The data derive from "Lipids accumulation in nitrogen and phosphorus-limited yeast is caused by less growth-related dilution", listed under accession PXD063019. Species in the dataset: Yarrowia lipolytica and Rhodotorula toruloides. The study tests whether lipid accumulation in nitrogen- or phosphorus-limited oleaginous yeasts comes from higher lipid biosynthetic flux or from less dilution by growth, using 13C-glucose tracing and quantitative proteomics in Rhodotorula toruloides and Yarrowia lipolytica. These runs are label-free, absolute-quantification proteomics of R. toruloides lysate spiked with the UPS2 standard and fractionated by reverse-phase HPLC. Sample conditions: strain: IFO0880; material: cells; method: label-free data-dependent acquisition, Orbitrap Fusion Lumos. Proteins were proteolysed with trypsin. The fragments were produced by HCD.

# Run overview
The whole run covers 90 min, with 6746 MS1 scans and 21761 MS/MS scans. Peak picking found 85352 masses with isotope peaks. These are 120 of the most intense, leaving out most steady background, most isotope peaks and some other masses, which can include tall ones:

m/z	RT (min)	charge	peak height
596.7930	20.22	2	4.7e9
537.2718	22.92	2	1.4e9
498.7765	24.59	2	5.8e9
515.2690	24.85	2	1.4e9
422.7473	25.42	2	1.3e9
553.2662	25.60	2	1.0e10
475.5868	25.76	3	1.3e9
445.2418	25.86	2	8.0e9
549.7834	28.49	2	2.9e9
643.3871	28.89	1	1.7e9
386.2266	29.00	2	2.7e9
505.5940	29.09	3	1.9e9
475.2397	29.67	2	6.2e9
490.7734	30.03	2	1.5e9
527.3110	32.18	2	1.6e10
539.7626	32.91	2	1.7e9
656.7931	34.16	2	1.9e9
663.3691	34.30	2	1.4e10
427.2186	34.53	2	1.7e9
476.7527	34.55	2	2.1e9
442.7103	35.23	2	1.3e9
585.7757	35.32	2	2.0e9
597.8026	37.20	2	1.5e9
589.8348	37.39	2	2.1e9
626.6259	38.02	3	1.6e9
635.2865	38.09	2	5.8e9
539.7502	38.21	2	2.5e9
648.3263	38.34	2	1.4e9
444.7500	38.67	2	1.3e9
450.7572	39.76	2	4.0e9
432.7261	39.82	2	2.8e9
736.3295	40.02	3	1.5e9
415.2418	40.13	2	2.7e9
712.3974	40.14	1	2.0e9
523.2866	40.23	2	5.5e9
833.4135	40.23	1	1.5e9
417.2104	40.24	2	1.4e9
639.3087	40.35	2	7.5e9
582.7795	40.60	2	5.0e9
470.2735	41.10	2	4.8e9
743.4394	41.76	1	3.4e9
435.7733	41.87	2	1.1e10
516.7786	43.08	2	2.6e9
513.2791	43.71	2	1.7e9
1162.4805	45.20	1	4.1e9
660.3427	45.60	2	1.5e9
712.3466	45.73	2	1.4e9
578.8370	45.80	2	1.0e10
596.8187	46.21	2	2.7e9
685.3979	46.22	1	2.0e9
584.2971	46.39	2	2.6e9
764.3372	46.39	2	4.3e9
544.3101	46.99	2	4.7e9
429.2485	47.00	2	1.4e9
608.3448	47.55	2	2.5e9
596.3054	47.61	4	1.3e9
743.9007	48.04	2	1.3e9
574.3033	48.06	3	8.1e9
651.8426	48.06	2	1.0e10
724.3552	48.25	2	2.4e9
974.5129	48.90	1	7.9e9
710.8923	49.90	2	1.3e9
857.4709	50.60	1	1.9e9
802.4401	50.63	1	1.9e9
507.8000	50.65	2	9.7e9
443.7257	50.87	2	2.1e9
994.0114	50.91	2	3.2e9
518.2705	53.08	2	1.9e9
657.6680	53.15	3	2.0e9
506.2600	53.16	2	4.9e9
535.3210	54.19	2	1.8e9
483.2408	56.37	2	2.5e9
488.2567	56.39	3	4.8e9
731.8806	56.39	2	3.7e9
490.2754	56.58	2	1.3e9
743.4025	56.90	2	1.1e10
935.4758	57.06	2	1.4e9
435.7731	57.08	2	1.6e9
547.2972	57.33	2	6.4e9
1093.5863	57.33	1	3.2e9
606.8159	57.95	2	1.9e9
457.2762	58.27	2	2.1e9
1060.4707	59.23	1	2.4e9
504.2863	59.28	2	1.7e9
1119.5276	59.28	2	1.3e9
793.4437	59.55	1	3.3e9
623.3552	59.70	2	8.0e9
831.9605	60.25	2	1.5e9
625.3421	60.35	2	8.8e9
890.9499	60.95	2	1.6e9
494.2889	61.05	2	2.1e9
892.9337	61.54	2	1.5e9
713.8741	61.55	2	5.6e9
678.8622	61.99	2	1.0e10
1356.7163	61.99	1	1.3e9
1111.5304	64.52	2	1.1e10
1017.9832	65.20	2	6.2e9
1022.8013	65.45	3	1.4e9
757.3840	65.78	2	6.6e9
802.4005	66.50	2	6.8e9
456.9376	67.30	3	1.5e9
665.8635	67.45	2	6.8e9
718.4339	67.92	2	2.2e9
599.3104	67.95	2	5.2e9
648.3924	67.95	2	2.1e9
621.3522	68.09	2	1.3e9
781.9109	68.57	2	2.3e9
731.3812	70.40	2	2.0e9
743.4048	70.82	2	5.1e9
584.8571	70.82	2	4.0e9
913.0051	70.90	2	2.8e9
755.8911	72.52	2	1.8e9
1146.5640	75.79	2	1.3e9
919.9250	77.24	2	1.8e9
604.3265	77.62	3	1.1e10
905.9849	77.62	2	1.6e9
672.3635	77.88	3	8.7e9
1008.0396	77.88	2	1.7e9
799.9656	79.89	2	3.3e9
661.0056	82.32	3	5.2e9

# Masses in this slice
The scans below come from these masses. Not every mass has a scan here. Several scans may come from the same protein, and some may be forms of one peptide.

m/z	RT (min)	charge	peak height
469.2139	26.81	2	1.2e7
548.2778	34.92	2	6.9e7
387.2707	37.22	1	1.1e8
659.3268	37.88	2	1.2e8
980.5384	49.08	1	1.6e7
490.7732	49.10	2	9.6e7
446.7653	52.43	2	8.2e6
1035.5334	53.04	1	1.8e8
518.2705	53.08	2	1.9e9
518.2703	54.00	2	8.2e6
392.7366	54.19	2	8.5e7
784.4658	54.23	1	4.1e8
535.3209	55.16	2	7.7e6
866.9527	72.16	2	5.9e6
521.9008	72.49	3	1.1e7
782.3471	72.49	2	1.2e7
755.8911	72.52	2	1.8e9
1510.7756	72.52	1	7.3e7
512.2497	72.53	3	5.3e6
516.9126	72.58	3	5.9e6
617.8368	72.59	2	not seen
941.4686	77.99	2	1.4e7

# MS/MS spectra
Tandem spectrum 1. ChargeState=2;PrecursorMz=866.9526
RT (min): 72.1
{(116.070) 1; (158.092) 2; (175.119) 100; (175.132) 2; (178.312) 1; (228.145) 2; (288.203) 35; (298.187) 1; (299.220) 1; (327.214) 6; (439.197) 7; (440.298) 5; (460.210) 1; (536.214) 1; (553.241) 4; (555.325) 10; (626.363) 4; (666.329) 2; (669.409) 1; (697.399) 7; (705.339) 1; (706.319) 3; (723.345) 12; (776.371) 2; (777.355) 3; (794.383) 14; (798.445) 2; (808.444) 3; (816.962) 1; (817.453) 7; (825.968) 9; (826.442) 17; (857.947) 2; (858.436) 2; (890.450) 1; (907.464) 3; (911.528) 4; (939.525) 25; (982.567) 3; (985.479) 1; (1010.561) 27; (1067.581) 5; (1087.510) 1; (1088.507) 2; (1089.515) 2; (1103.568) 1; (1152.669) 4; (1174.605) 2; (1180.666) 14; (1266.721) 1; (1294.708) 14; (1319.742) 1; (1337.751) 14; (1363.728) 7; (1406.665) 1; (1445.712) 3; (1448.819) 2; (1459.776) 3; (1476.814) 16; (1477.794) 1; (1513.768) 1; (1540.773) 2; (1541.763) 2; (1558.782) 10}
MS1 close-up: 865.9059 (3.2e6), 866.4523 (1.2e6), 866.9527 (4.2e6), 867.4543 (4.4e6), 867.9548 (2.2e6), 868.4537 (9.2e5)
Marked peaks:
175.119: y1+
288.203: y2+
439.197: y3+
553.241: y4+
666.329: y5+
723.345: y6+
794.383: y7+
907.464: y8+
228.145: b2+
327.214: b3+
440.298: b4+
555.325: b5+
626.363: b6+
697.399: b7+
826.442: b8+
939.525: b9+
1010.561: b10+
1067.581: b11+
1180.666: b12+
1294.708: b13+
1445.712: b14+
1558.782: b15+
158.092: y1-NH3+
536.214: y4-NH3+
706.319: y6-NH3+
777.355: y7-NH3+
1540.773: b15-H2O+
1541.763: b15-NH3+
299.220: a3+
798.445: a8+
911.528: a9+
982.567: a10+
1152.669: a12+
1266.721: a13+
857.947: precursor-H2O++
858.436: precursor-NH3++
Assignment: RAVLDAAEIAGLNC(triox)LR (confidence 0.90)

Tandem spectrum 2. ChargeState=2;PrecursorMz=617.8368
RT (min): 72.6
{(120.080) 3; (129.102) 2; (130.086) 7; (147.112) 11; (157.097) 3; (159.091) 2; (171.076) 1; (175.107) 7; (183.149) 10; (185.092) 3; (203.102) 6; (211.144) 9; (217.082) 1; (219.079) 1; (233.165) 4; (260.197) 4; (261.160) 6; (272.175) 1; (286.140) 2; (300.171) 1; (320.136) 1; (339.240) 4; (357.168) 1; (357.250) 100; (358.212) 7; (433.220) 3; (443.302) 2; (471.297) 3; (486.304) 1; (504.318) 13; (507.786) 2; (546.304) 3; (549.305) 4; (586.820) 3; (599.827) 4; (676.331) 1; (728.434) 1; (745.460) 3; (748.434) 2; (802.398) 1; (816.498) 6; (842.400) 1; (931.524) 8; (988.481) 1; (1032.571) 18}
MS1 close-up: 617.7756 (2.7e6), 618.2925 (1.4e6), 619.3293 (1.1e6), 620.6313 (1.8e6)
Marked peaks:
147.112: y1+
260.197: y2+
357.250: y3+
504.318: y4+
745.460: y6+
816.498: y7+
931.524: y8+
1032.571: y9+
203.102: b2+
129.102: y1-H2O+
130.086: y1-NH3+
339.240: y3-H2O+
486.304: y4-H2O+
728.434: y6-NH3+
507.786: y9-H2O++
185.092: b2-H2O+
286.140: b3-H2O+
175.107: a2+
183.149: int(PI-CO)
211.144: int(PI)
217.082: int(TD)
233.165: int(LF-CO)
261.160: int(LF)
358.212: int(LFP)
471.297: int(LFPI)
120.080: imm. F
Assignment: TTTDAQLFPIK (confidence 0.99)

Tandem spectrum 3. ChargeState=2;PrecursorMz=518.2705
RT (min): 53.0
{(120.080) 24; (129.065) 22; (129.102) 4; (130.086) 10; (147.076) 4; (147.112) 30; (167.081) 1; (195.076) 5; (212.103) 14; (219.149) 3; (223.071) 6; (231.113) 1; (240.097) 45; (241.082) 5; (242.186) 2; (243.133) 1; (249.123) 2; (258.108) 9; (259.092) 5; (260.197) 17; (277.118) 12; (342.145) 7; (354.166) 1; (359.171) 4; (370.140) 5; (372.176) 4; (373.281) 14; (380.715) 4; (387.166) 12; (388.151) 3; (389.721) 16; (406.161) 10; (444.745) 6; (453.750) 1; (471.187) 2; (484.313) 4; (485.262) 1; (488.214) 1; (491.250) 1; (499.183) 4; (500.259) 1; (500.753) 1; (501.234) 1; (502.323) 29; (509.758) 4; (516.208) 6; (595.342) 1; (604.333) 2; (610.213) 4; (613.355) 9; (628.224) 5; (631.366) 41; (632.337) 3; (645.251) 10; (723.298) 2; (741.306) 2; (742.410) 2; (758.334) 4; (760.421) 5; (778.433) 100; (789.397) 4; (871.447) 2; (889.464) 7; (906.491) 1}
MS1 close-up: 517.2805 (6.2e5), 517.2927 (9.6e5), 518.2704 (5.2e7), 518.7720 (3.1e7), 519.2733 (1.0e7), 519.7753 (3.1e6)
Marked peaks:
147.112: y1+
260.197: y2+
373.281: y3+
502.323: y4+
631.366: y5+
778.433: y6+
389.721: y6++
906.491: y7+
453.750: y7++
258.108: b2+
129.102: y1-H2O+
130.086: y1-NH3+
242.186: y2-H2O+
484.313: y4-H2O+
613.355: y5-H2O+
760.421: y6-H2O+
380.715: y6-H2O++
889.464: y7-NH3+
444.745: y7-H2O++
240.097: b2-H2O+
241.082: b2-NH3+
387.166: b3-H2O+
388.151: b3-NH3+
516.208: b4-H2O+
645.251: b5-H2O+
758.334: b6-H2O+
509.758: precursor-NH3++
243.133: int(EL)
249.123: int(FE-CO)
259.092: int(EE)
277.118: int(FE)
354.166: int(EEL-H2O)
372.176: int(EEL)
406.161: int(FEE)
485.262: int(EELI)
120.080: imm. F
Assignment: EQFEELIK (confidence 0.99)

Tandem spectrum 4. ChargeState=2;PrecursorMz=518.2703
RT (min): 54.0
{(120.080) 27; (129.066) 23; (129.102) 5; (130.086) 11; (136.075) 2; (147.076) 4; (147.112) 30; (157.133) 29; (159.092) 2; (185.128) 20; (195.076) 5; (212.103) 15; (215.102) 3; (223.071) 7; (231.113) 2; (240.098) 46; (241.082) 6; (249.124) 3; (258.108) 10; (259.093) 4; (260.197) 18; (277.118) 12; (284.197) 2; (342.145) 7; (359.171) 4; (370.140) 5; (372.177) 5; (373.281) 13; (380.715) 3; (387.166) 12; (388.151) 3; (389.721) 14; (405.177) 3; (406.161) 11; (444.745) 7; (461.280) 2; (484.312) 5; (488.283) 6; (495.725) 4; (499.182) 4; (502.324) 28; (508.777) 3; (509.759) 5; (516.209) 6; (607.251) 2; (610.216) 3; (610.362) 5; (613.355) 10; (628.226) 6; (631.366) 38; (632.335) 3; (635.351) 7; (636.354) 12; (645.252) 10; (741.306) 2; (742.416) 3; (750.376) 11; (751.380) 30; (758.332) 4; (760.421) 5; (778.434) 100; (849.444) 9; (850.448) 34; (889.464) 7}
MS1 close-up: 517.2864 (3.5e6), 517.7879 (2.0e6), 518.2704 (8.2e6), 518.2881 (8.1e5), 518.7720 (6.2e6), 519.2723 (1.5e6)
The same precursor as scan 3. The peaks in common include that scan's b2+, y1+, y2+, y3+, y4+, y5+, y6+ and y6++.
Marked peaks:
147.112: y1+
260.197: y2+
373.281: y3+
502.324: y4+
631.366: y5+
778.434: y6+
389.721: y6++
258.108: b2+
405.177: b3+
129.102: y1-H2O+
130.086: y1-NH3+
484.312: y4-H2O+
613.355: y5-H2O+
760.421: y6-H2O+
380.715: y6-H2O++
889.464: y7-NH3+
444.745: y7-H2O++
240.098: b2-H2O+
241.082: b2-NH3+
387.166: b3-H2O+
388.151: b3-NH3+
516.209: b4-H2O+
645.252: b5-H2O+
758.332: b6-H2O+
509.759: precursor-NH3++
249.124: int(FE-CO)
259.093: int(EE)
277.118: int(FE)
372.177: int(EEL)
406.161: int(FEE)
120.080: imm. F
Assignment: EQFEELIK (confidence 0.99)

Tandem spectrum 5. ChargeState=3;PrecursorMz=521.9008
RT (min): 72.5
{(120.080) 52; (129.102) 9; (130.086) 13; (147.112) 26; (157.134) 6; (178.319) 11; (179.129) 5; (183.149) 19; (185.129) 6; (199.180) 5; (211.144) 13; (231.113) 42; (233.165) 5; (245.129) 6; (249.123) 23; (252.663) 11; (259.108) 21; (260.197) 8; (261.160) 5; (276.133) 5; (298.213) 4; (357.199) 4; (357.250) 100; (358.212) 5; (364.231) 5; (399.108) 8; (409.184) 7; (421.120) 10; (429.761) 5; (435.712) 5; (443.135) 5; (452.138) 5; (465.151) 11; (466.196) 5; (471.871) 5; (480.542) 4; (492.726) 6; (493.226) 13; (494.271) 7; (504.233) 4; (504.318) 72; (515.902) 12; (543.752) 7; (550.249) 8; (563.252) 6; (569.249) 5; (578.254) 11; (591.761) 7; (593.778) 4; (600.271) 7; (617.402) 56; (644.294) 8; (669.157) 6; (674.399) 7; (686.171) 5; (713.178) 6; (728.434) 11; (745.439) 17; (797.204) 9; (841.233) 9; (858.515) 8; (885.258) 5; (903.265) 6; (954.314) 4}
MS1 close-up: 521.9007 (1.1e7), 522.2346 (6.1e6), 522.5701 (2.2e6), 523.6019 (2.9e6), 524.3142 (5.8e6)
Compared with scan 2, this peptide measures about 329.02 Da heavier. Shared peaks include that scan's y1+, y2+, y3+ and y4+.
Marked peaks:
147.112: y1+
260.197: y2+
357.250: y3+
179.129: y3++
504.318: y4+
252.663: y4++
617.402: y5+
492.726: y8++
644.294: y11++
129.102: y1-H2O+
130.086: y1-NH3+
728.434: y6-NH3+
259.108: b2-H2O+
249.123: a2+
515.902: precursor-H2O+++
183.149: int(PI-CO)
211.144: int(PI)
233.165: int(LF-CO)
245.129: int(FP)
261.160: int(LF)
358.212: int(LFP)
120.080: imm. F
Assignment: EFTTTDAQLFPIK with an iron(III) ion in place of three protons (+52.911 Da) (unlocalised) (confidence 0.90)

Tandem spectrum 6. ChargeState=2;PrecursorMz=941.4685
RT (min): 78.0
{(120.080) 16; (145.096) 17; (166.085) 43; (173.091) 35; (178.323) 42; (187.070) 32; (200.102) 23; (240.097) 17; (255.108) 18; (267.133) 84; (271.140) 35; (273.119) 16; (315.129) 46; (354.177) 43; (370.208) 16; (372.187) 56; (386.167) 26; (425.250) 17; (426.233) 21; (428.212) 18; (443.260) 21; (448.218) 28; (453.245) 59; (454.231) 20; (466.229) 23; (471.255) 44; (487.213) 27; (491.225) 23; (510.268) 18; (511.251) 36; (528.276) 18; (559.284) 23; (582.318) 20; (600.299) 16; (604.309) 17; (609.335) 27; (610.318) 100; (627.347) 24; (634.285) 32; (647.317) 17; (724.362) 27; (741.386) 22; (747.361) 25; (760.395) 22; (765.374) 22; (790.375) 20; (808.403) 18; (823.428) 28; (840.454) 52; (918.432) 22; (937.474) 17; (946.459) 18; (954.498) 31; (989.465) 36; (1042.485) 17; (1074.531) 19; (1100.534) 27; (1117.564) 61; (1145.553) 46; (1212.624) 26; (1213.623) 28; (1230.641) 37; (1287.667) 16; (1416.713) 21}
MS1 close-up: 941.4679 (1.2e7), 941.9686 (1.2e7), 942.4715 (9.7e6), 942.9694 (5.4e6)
Marked peaks:
166.085: y1+
267.133: y2+
466.229: y4+
765.374: y7+
1042.485: y9+
271.140: b3+
372.187: b4+
471.255: b5+
528.276: b6+
627.347: b7+
741.386: b8+
840.454: b9+
954.498: b10+
1117.564: b11+
1230.641: b12+
1287.667: b13+
1416.713: b14+
448.218: y4-H2O+
634.285: y6-H2O+
747.361: y7-H2O+
354.177: b4-H2O+
453.245: b5-H2O+
454.231: b5-NH3+
510.268: b6-H2O+
511.251: b6-NH3+
609.335: b7-H2O+
610.318: b7-NH3+
724.362: b8-NH3+
823.428: b9-NH3+
937.474: b10-NH3+
1100.534: b11-NH3+
1212.624: b12-H2O+
1213.623: b12-NH3+
443.260: a5+
145.096: int(AT-CO)
173.091: int(AT)
187.070: int(GE)
200.102: int(QA)
255.108: int(GNT-H2O)
273.119: int(GNT)
315.129: int(GEQ)
370.208: int(VGVN)
386.167: int(GEQA)
428.212: int(LGEQ)
491.225: int(NVNY)
120.080: imm. F
Assignment: VGNTVGVNVNYLGEQATF (confidence 0.98)

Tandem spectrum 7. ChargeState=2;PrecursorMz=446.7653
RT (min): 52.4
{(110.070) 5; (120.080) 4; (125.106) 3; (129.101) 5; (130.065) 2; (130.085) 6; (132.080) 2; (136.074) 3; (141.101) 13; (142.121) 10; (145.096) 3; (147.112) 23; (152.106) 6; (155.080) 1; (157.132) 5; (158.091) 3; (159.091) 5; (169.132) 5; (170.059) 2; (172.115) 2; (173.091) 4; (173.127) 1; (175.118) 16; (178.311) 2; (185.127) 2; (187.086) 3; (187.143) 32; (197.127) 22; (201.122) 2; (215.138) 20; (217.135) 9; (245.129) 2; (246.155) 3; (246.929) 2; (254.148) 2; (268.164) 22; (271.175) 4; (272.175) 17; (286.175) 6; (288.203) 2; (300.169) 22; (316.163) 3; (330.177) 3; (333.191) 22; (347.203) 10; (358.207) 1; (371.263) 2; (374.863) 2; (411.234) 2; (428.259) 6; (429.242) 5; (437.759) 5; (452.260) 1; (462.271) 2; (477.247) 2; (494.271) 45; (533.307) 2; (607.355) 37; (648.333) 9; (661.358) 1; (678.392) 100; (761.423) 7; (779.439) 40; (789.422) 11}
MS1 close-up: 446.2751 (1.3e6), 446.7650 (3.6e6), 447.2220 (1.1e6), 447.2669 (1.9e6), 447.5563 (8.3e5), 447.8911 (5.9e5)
Marked peaks:
175.118: y1+
246.155: y2+
347.203: y3+
494.271: y4+
607.355: y5+
678.392: y6+
779.439: y7+
215.138: b2+
286.175: b3+
158.091: y1-NH3+
330.177: y3-NH3+
477.247: y4-NH3+
661.358: y6-NH3+
761.423: y7-H2O+
197.127: b2-H2O+
268.164: b3-H2O+
187.143: a2+
437.759: precursor-H2O++
145.096: int(TA-CO)
155.080: int(TA-H2O)
157.132: int(AL-CO)
173.091: int(TA)
185.127: int(AL)
120.080: imm. F
Assignment: LTALFTAR (confidence 0.99)

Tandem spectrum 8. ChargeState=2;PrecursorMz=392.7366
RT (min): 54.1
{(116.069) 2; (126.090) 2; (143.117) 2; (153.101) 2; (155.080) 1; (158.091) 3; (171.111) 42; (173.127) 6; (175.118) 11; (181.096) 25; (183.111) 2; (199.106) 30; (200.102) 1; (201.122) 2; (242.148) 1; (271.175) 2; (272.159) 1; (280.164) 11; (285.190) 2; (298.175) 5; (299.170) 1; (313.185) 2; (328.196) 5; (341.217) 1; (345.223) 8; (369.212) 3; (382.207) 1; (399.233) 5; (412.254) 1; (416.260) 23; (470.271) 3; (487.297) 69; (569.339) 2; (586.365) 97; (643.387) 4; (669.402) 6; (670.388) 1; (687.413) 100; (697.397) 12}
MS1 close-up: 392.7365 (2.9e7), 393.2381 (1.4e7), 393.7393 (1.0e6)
Marked peaks:
175.118: y1+
345.223: y3+
416.260: y4+
487.297: y5+
586.365: y6+
687.413: y7+
199.106: b2+
298.175: b3+
369.212: b4+
158.091: y1-NH3+
271.175: y2-NH3+
328.196: y3-NH3+
399.233: y4-NH3+
470.271: y5-NH3+
569.339: y6-NH3+
669.402: y7-H2O+
670.388: y7-NH3+
181.096: b2-H2O+
280.164: b3-H2O+
171.111: a2+
341.217: a4+
173.127: int(TV-CO)
183.111: int(TV-H2O)
200.102: int(AAG)
201.122: int(TV)
242.148: int(VAA)
272.159: int(TVA)
299.170: int(VAAG)
313.185: int(AAGL)
Assignment: PTVAAGLR (confidence 0.99)

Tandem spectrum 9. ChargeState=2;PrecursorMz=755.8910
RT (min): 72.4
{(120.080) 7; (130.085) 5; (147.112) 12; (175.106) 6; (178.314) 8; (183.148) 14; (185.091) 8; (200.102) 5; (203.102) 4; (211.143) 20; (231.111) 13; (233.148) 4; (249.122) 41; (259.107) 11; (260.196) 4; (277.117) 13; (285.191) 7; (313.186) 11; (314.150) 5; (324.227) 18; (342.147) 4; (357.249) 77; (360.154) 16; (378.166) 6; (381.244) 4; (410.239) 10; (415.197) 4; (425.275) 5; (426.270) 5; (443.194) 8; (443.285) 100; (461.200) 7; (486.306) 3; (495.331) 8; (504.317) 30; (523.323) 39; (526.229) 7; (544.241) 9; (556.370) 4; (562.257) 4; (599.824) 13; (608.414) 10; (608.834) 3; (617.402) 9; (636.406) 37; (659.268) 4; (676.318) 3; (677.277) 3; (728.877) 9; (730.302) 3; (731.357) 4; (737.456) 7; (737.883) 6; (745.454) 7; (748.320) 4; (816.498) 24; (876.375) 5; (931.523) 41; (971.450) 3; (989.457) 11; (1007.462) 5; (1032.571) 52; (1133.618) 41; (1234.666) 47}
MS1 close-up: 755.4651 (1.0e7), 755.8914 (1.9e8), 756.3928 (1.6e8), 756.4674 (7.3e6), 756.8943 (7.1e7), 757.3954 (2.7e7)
Relative to scan 5, this peptide measures about 52.91 Da lighter. Recurring here: that scan's y1+, y2+, y3+, y4+ and y5+.
Marked peaks:
147.112: y1+
260.196: y2+
357.249: y3+
504.317: y4+
617.402: y5+
745.454: y6+
816.498: y7+
931.523: y8+
1032.571: y9+
1133.618: y10+
1234.666: y11+
277.117: b2+
378.166: b3+
1007.462: b9+
130.085: y1-NH3+
486.306: y4-H2O+
608.834: y11-H2O++
259.107: b2-H2O+
360.154: b3-H2O+
461.200: b4-H2O+
677.277: b6-H2O+
748.320: b7-H2O+
876.375: b8-H2O+
989.457: b9-H2O+
249.122: a2+
175.106: int(TT-CO)
183.148: int(PI-CO)
185.091: int(TT-H2O)
200.102: int(AQ)
203.102: int(TT)
211.143: int(PI)
313.186: int(AQL)
120.080: imm. F
Assignment: EFTTTDAQLFPIK (confidence 0.99)

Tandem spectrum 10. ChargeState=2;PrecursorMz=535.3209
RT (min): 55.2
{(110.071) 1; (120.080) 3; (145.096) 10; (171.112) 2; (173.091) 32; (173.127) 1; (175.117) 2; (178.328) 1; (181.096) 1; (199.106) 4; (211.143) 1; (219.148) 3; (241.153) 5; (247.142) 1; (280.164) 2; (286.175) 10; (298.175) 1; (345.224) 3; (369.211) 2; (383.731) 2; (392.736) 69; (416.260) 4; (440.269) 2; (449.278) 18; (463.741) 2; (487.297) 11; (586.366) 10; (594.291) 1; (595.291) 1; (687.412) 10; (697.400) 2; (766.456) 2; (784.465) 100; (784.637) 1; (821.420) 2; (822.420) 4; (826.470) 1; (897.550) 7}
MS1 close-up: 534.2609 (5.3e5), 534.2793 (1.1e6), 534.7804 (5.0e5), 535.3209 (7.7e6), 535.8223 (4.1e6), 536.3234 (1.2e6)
Relative to scan 8, the neutral mass is about 285.17 Da heavier. Shared peaks include that scan's y1+, y3+, y4+, y5+, y6+ and y7+.
Marked peaks:
175.117: y1+
345.224: y3+
416.260: y4+
487.297: y5+
586.366: y6+
687.412: y7+
784.465: y8+
392.736: y8++
897.550: y9+
449.278: y9++
173.091: b2+
286.175: b3+
766.456: y8-H2O+
383.731: y8-H2O++
440.269: y9-H2O++
145.096: a2+
171.112: int(VA)
181.096: int(PT-H2O)
199.106: int(PT)
211.143: int(LP)
280.164: int(PTV-H2O)
298.175: int(PTV)
369.211: int(PTVA)
Assignment: TALPTVAAGLR (confidence 0.99)

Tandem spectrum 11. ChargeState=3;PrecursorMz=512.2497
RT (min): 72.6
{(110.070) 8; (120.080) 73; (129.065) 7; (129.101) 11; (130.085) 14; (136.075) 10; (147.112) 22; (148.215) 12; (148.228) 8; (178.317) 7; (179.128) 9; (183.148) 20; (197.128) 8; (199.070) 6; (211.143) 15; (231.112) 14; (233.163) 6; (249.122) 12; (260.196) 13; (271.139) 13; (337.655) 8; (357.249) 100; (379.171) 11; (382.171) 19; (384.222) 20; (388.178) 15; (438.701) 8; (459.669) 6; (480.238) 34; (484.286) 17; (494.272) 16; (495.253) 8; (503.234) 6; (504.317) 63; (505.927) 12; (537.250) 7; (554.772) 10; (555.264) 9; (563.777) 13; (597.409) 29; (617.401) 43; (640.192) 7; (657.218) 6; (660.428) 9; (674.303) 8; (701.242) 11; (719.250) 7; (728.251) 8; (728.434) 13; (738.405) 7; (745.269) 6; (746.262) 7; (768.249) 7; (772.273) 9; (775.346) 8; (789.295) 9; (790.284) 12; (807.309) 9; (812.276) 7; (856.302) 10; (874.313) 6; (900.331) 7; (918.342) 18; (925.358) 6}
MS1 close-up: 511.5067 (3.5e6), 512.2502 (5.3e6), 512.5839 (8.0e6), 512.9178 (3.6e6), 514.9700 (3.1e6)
Against scan 9, this peptide measures about 23.96 Da heavier. The peaks in common include scan 9's y1+, y2+, y3+, y4+ and y5+.
Marked peaks:
147.112: y1+
260.196: y2+
357.249: y3+
179.128: y3++
504.317: y4+
617.401: y5+
719.250: b6+
790.284: b7+
918.342: b8+
129.101: y1-H2O+
130.085: y1-NH3+
728.434: y6-NH3+
701.242: b6-H2O+
772.273: b7-H2O+
900.331: b8-H2O+
183.148: int(PI-CO)
211.143: int(PI)
231.112: int(FT-H2O)
249.122: int(FT)
120.080: imm. F
Assignment: EFTTTDAQLFPIK with an aluminium ion in place of three protons (+23.958 Da); the site is not settled (confidence 0.90)

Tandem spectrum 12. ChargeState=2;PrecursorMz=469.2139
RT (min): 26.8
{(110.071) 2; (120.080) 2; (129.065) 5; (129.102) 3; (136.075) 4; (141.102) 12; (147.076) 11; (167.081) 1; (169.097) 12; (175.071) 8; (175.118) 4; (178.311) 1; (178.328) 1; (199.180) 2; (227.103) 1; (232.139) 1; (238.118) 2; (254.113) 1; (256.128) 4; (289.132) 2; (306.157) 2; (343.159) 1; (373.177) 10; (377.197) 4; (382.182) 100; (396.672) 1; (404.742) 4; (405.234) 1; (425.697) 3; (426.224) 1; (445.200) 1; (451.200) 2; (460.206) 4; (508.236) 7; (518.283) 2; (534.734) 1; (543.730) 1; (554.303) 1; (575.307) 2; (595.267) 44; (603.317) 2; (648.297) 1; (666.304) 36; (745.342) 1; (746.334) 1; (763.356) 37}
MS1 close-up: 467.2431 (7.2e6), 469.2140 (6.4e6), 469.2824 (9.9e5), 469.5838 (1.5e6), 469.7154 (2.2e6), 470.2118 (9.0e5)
Marked peaks:
175.118: y1+
306.157: y2+
377.197: y3+
508.236: y4+
595.267: y5+
666.304: y6+
763.356: y7+
382.182: y7++
425.697: y8++
175.071: b2+
343.159: b4+
289.132: y2-NH3+
648.297: y6-H2O+
745.342: y7-H2O+
746.334: y7-NH3+
373.177: y7-H2O++
254.113: b3-H2O+
147.076: a2+
460.206: precursor-H2O++
141.102: int(PA-CO)
169.097: int(PA)
238.118: int(SPA-H2O)
256.128: int(SPA)
Assignment: SSPASMAMR (confidence 0.99)

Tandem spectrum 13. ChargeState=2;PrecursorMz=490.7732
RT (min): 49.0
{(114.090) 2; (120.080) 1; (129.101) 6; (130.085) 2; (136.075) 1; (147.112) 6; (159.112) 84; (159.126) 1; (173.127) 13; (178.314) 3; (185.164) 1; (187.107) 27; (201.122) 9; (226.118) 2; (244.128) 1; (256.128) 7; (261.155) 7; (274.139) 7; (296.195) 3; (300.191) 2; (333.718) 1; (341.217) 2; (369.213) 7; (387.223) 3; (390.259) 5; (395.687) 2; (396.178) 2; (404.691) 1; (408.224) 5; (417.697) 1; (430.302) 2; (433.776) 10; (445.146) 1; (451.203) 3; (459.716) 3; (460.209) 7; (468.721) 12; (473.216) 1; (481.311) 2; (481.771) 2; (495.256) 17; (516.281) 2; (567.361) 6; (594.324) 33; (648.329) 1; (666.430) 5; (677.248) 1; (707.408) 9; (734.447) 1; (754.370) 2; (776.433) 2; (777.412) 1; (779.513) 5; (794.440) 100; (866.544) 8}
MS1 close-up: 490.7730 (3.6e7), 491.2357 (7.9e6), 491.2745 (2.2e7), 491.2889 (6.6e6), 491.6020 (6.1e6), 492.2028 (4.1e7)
Marked peaks:
147.112: y1+
261.155: y2+
408.224: y3+
495.256: y4+
594.324: y5+
707.408: y6+
794.440: y7+
187.107: b2+
274.139: b3+
387.223: b4+
129.101: y1-H2O+
130.085: y1-NH3+
244.128: y2-NH3+
776.433: y7-H2O+
777.412: y7-NH3+
256.128: b3-H2O+
369.213: b4-H2O+
159.112: a2+
481.771: precursor-H2O++
173.127: int(SI-CO)
201.122: int(SI)
300.191: int(VSI)
120.080: imm. F
Assignment: SVSIVSFNK (confidence 0.99)

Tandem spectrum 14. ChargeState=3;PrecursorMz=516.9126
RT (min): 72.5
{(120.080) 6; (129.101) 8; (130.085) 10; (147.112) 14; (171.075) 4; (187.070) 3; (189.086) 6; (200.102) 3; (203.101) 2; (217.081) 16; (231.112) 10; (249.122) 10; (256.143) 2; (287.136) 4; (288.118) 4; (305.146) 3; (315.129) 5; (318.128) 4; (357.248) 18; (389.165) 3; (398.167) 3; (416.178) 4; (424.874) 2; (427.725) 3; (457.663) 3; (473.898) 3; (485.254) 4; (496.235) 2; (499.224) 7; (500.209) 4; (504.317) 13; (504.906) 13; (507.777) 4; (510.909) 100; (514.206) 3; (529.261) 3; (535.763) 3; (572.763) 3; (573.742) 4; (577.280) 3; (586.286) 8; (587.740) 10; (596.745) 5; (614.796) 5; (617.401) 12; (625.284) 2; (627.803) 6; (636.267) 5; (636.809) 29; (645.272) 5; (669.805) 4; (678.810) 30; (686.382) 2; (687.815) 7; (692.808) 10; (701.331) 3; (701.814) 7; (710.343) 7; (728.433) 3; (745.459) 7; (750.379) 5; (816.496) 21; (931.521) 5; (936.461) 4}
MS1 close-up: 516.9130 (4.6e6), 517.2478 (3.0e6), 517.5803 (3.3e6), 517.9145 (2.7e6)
Against scan 9, the neutral mass is about 37.95 Da heavier. Shared peaks include scan 9's y1+, y3+, y4+, y5+, y6+ and y7+.
Marked peaks:
147.112: y1+
357.248: y3+
504.317: y4+
617.401: y5+
745.459: y6+
816.496: y7+
535.763: y9++
586.286: y10++
636.809: y11++
424.874: y11+++
710.343: y12++
473.898: y12+++
129.101: y1-H2O+
130.085: y1-NH3+
728.433: y6-NH3+
577.280: y10-H2O++
627.803: y11-H2O++
249.122: a2+
510.909: precursor-H2O+++
200.102: int(AQ)
203.101: int(TT)
120.080: imm. F
Assignment: EFTTTDAQLFPIK and a calcium ion in place of two protons (+37.947 Da), position not fixed by the fragments (confidence 0.90)

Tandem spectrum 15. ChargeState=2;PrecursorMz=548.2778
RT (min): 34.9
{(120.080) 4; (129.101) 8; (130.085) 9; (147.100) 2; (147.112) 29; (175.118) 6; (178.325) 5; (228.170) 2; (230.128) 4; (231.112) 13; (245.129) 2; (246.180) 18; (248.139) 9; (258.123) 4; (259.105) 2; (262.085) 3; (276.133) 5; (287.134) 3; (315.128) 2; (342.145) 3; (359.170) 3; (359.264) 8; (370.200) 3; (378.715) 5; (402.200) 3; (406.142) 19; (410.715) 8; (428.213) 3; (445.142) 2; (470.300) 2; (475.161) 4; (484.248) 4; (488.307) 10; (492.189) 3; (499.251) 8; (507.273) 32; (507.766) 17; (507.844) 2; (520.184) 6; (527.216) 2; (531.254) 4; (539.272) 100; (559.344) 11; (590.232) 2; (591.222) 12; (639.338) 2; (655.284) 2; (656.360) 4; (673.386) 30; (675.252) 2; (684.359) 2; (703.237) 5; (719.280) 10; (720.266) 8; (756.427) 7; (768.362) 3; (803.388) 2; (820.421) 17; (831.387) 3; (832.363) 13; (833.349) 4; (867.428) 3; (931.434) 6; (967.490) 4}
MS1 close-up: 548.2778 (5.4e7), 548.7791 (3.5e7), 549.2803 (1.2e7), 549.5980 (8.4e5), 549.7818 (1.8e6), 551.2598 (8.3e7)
Marked peaks:
147.112: y1+
246.180: y2+
359.264: y3+
488.307: y4+
559.344: y5+
673.386: y6+
820.421: y7+
410.715: y7++
967.490: y8+
484.248: y8++
276.133: b2+
129.101: y1-H2O+
130.085: y1-NH3+
228.170: y2-H2O+
470.300: y4-H2O+
656.360: y6-NH3+
756.427: y7-CH4SO+
803.388: y7-NH3+
378.715: y7-CH4SO++
402.200: y7-NH3++
258.123: b2-H2O+
259.105: b2-NH3+
359.170: b3-CH4SO+
406.142: b3-NH3+
520.184: b4-NH3+
590.232: b5-H2O+
591.222: b5-NH3+
719.280: b6-H2O+
720.266: b6-NH3+
832.363: b7-H2O+
833.349: b7-NH3+
931.434: b8-H2O+
248.139: a2+
539.272: precursor-H2O++
262.085: int(M(ox)N)
315.128: int(NAE)
428.213: int(NAEI)
120.080: imm. F
Assignment: QFM(ox)NAEIVK (confidence 0.99)

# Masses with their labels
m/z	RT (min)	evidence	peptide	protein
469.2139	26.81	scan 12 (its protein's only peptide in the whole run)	SSPASMAMR	RHTO0S07e04918g1_1 (A0A061AYW8) (rests on one peptide)
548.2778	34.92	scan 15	QFM(ox)NAEIVK	FGENESH: predicted gene_16.44 protein (A0A0K3CR26)
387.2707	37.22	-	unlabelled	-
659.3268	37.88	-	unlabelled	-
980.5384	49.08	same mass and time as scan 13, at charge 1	SVSIVSFNK	FGENESH: predicted gene_16.44 protein (A0A0K3CR26)
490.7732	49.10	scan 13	SVSIVSFNK	FGENESH: predicted gene_16.44 protein (A0A0K3CR26)
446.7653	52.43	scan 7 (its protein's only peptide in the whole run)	LTALFTAR	RHTO0S04e07690g1_1 (A0A061AY60) (rests on one peptide)
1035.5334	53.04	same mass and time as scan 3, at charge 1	EQFEELIK	FGENESH: predicted gene_16.44 protein (A0A0K3CR26)
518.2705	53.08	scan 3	EQFEELIK	FGENESH: predicted gene_16.44 protein (A0A0K3CR26)
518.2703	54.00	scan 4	EQFEELIK	FGENESH: predicted gene_16.44 protein (A0A0K3CR26)
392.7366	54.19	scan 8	PTVAAGLR	FGENESH: predicted gene_16.44 protein (A0A0K3CR26)
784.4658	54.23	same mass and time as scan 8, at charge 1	PTVAAGLR	FGENESH: predicted gene_16.44 protein (A0A0K3CR26)
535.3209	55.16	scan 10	TALPTVAAGLR	FGENESH: predicted gene_16.44 protein (A0A0K3CR26)
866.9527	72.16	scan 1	RAVLDAAEIAGLNC(triox)LR	FGENESH: predicted gene_16.44 protein (A0A0K3CR26)
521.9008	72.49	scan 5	EFTTTDAQLFPIK with an iron(III) ion in place of three protons (+52.911 Da) (unlocalised)	FGENESH: predicted gene_16.44 protein (A0A0K3CR26)
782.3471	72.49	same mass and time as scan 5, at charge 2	EFTTTDAQLFPIK, carrying an iron(III) ion in place of three protons (+52.911 Da) at an undetermined site	FGENESH: predicted gene_16.44 protein (A0A0K3CR26)
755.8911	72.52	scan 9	EFTTTDAQLFPIK	FGENESH: predicted gene_16.44 protein (A0A0K3CR26)
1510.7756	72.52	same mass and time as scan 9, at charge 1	EFTTTDAQLFPIK	FGENESH: predicted gene_16.44 protein (A0A0K3CR26)
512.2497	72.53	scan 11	EFTTTDAQLFPIK and an aluminium ion in place of three protons (+23.958 Da), position not fixed by the fragments	FGENESH: predicted gene_16.44 protein (A0A0K3CR26)
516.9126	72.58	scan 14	EFTTTDAQLFPIK plus a calcium ion in place of two protons (+37.947 Da), site not determined	FGENESH: predicted gene_16.44 protein (A0A0K3CR26)
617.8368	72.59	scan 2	TTTDAQLFPIK	FGENESH: predicted gene_16.44 protein (A0A0K3CR26)
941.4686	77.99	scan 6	VGNTVGVNVNYLGEQATF	FGENESH: predicted gene_16.44 protein (A0A0K3CR26)

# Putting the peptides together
- Scans 1, 2, 3, 4, 5, 6, 8, 9, 10, 11, 13, 14 and 15: 9 peptides of FGENESH: predicted gene_16.44 protein (FGENESH: predicted gene_16.44, A0A0K3CR26). These scans cover residues 86-112, 154-169, 209-217, 303-310, 390-402 and 545-555 of its 793 residues.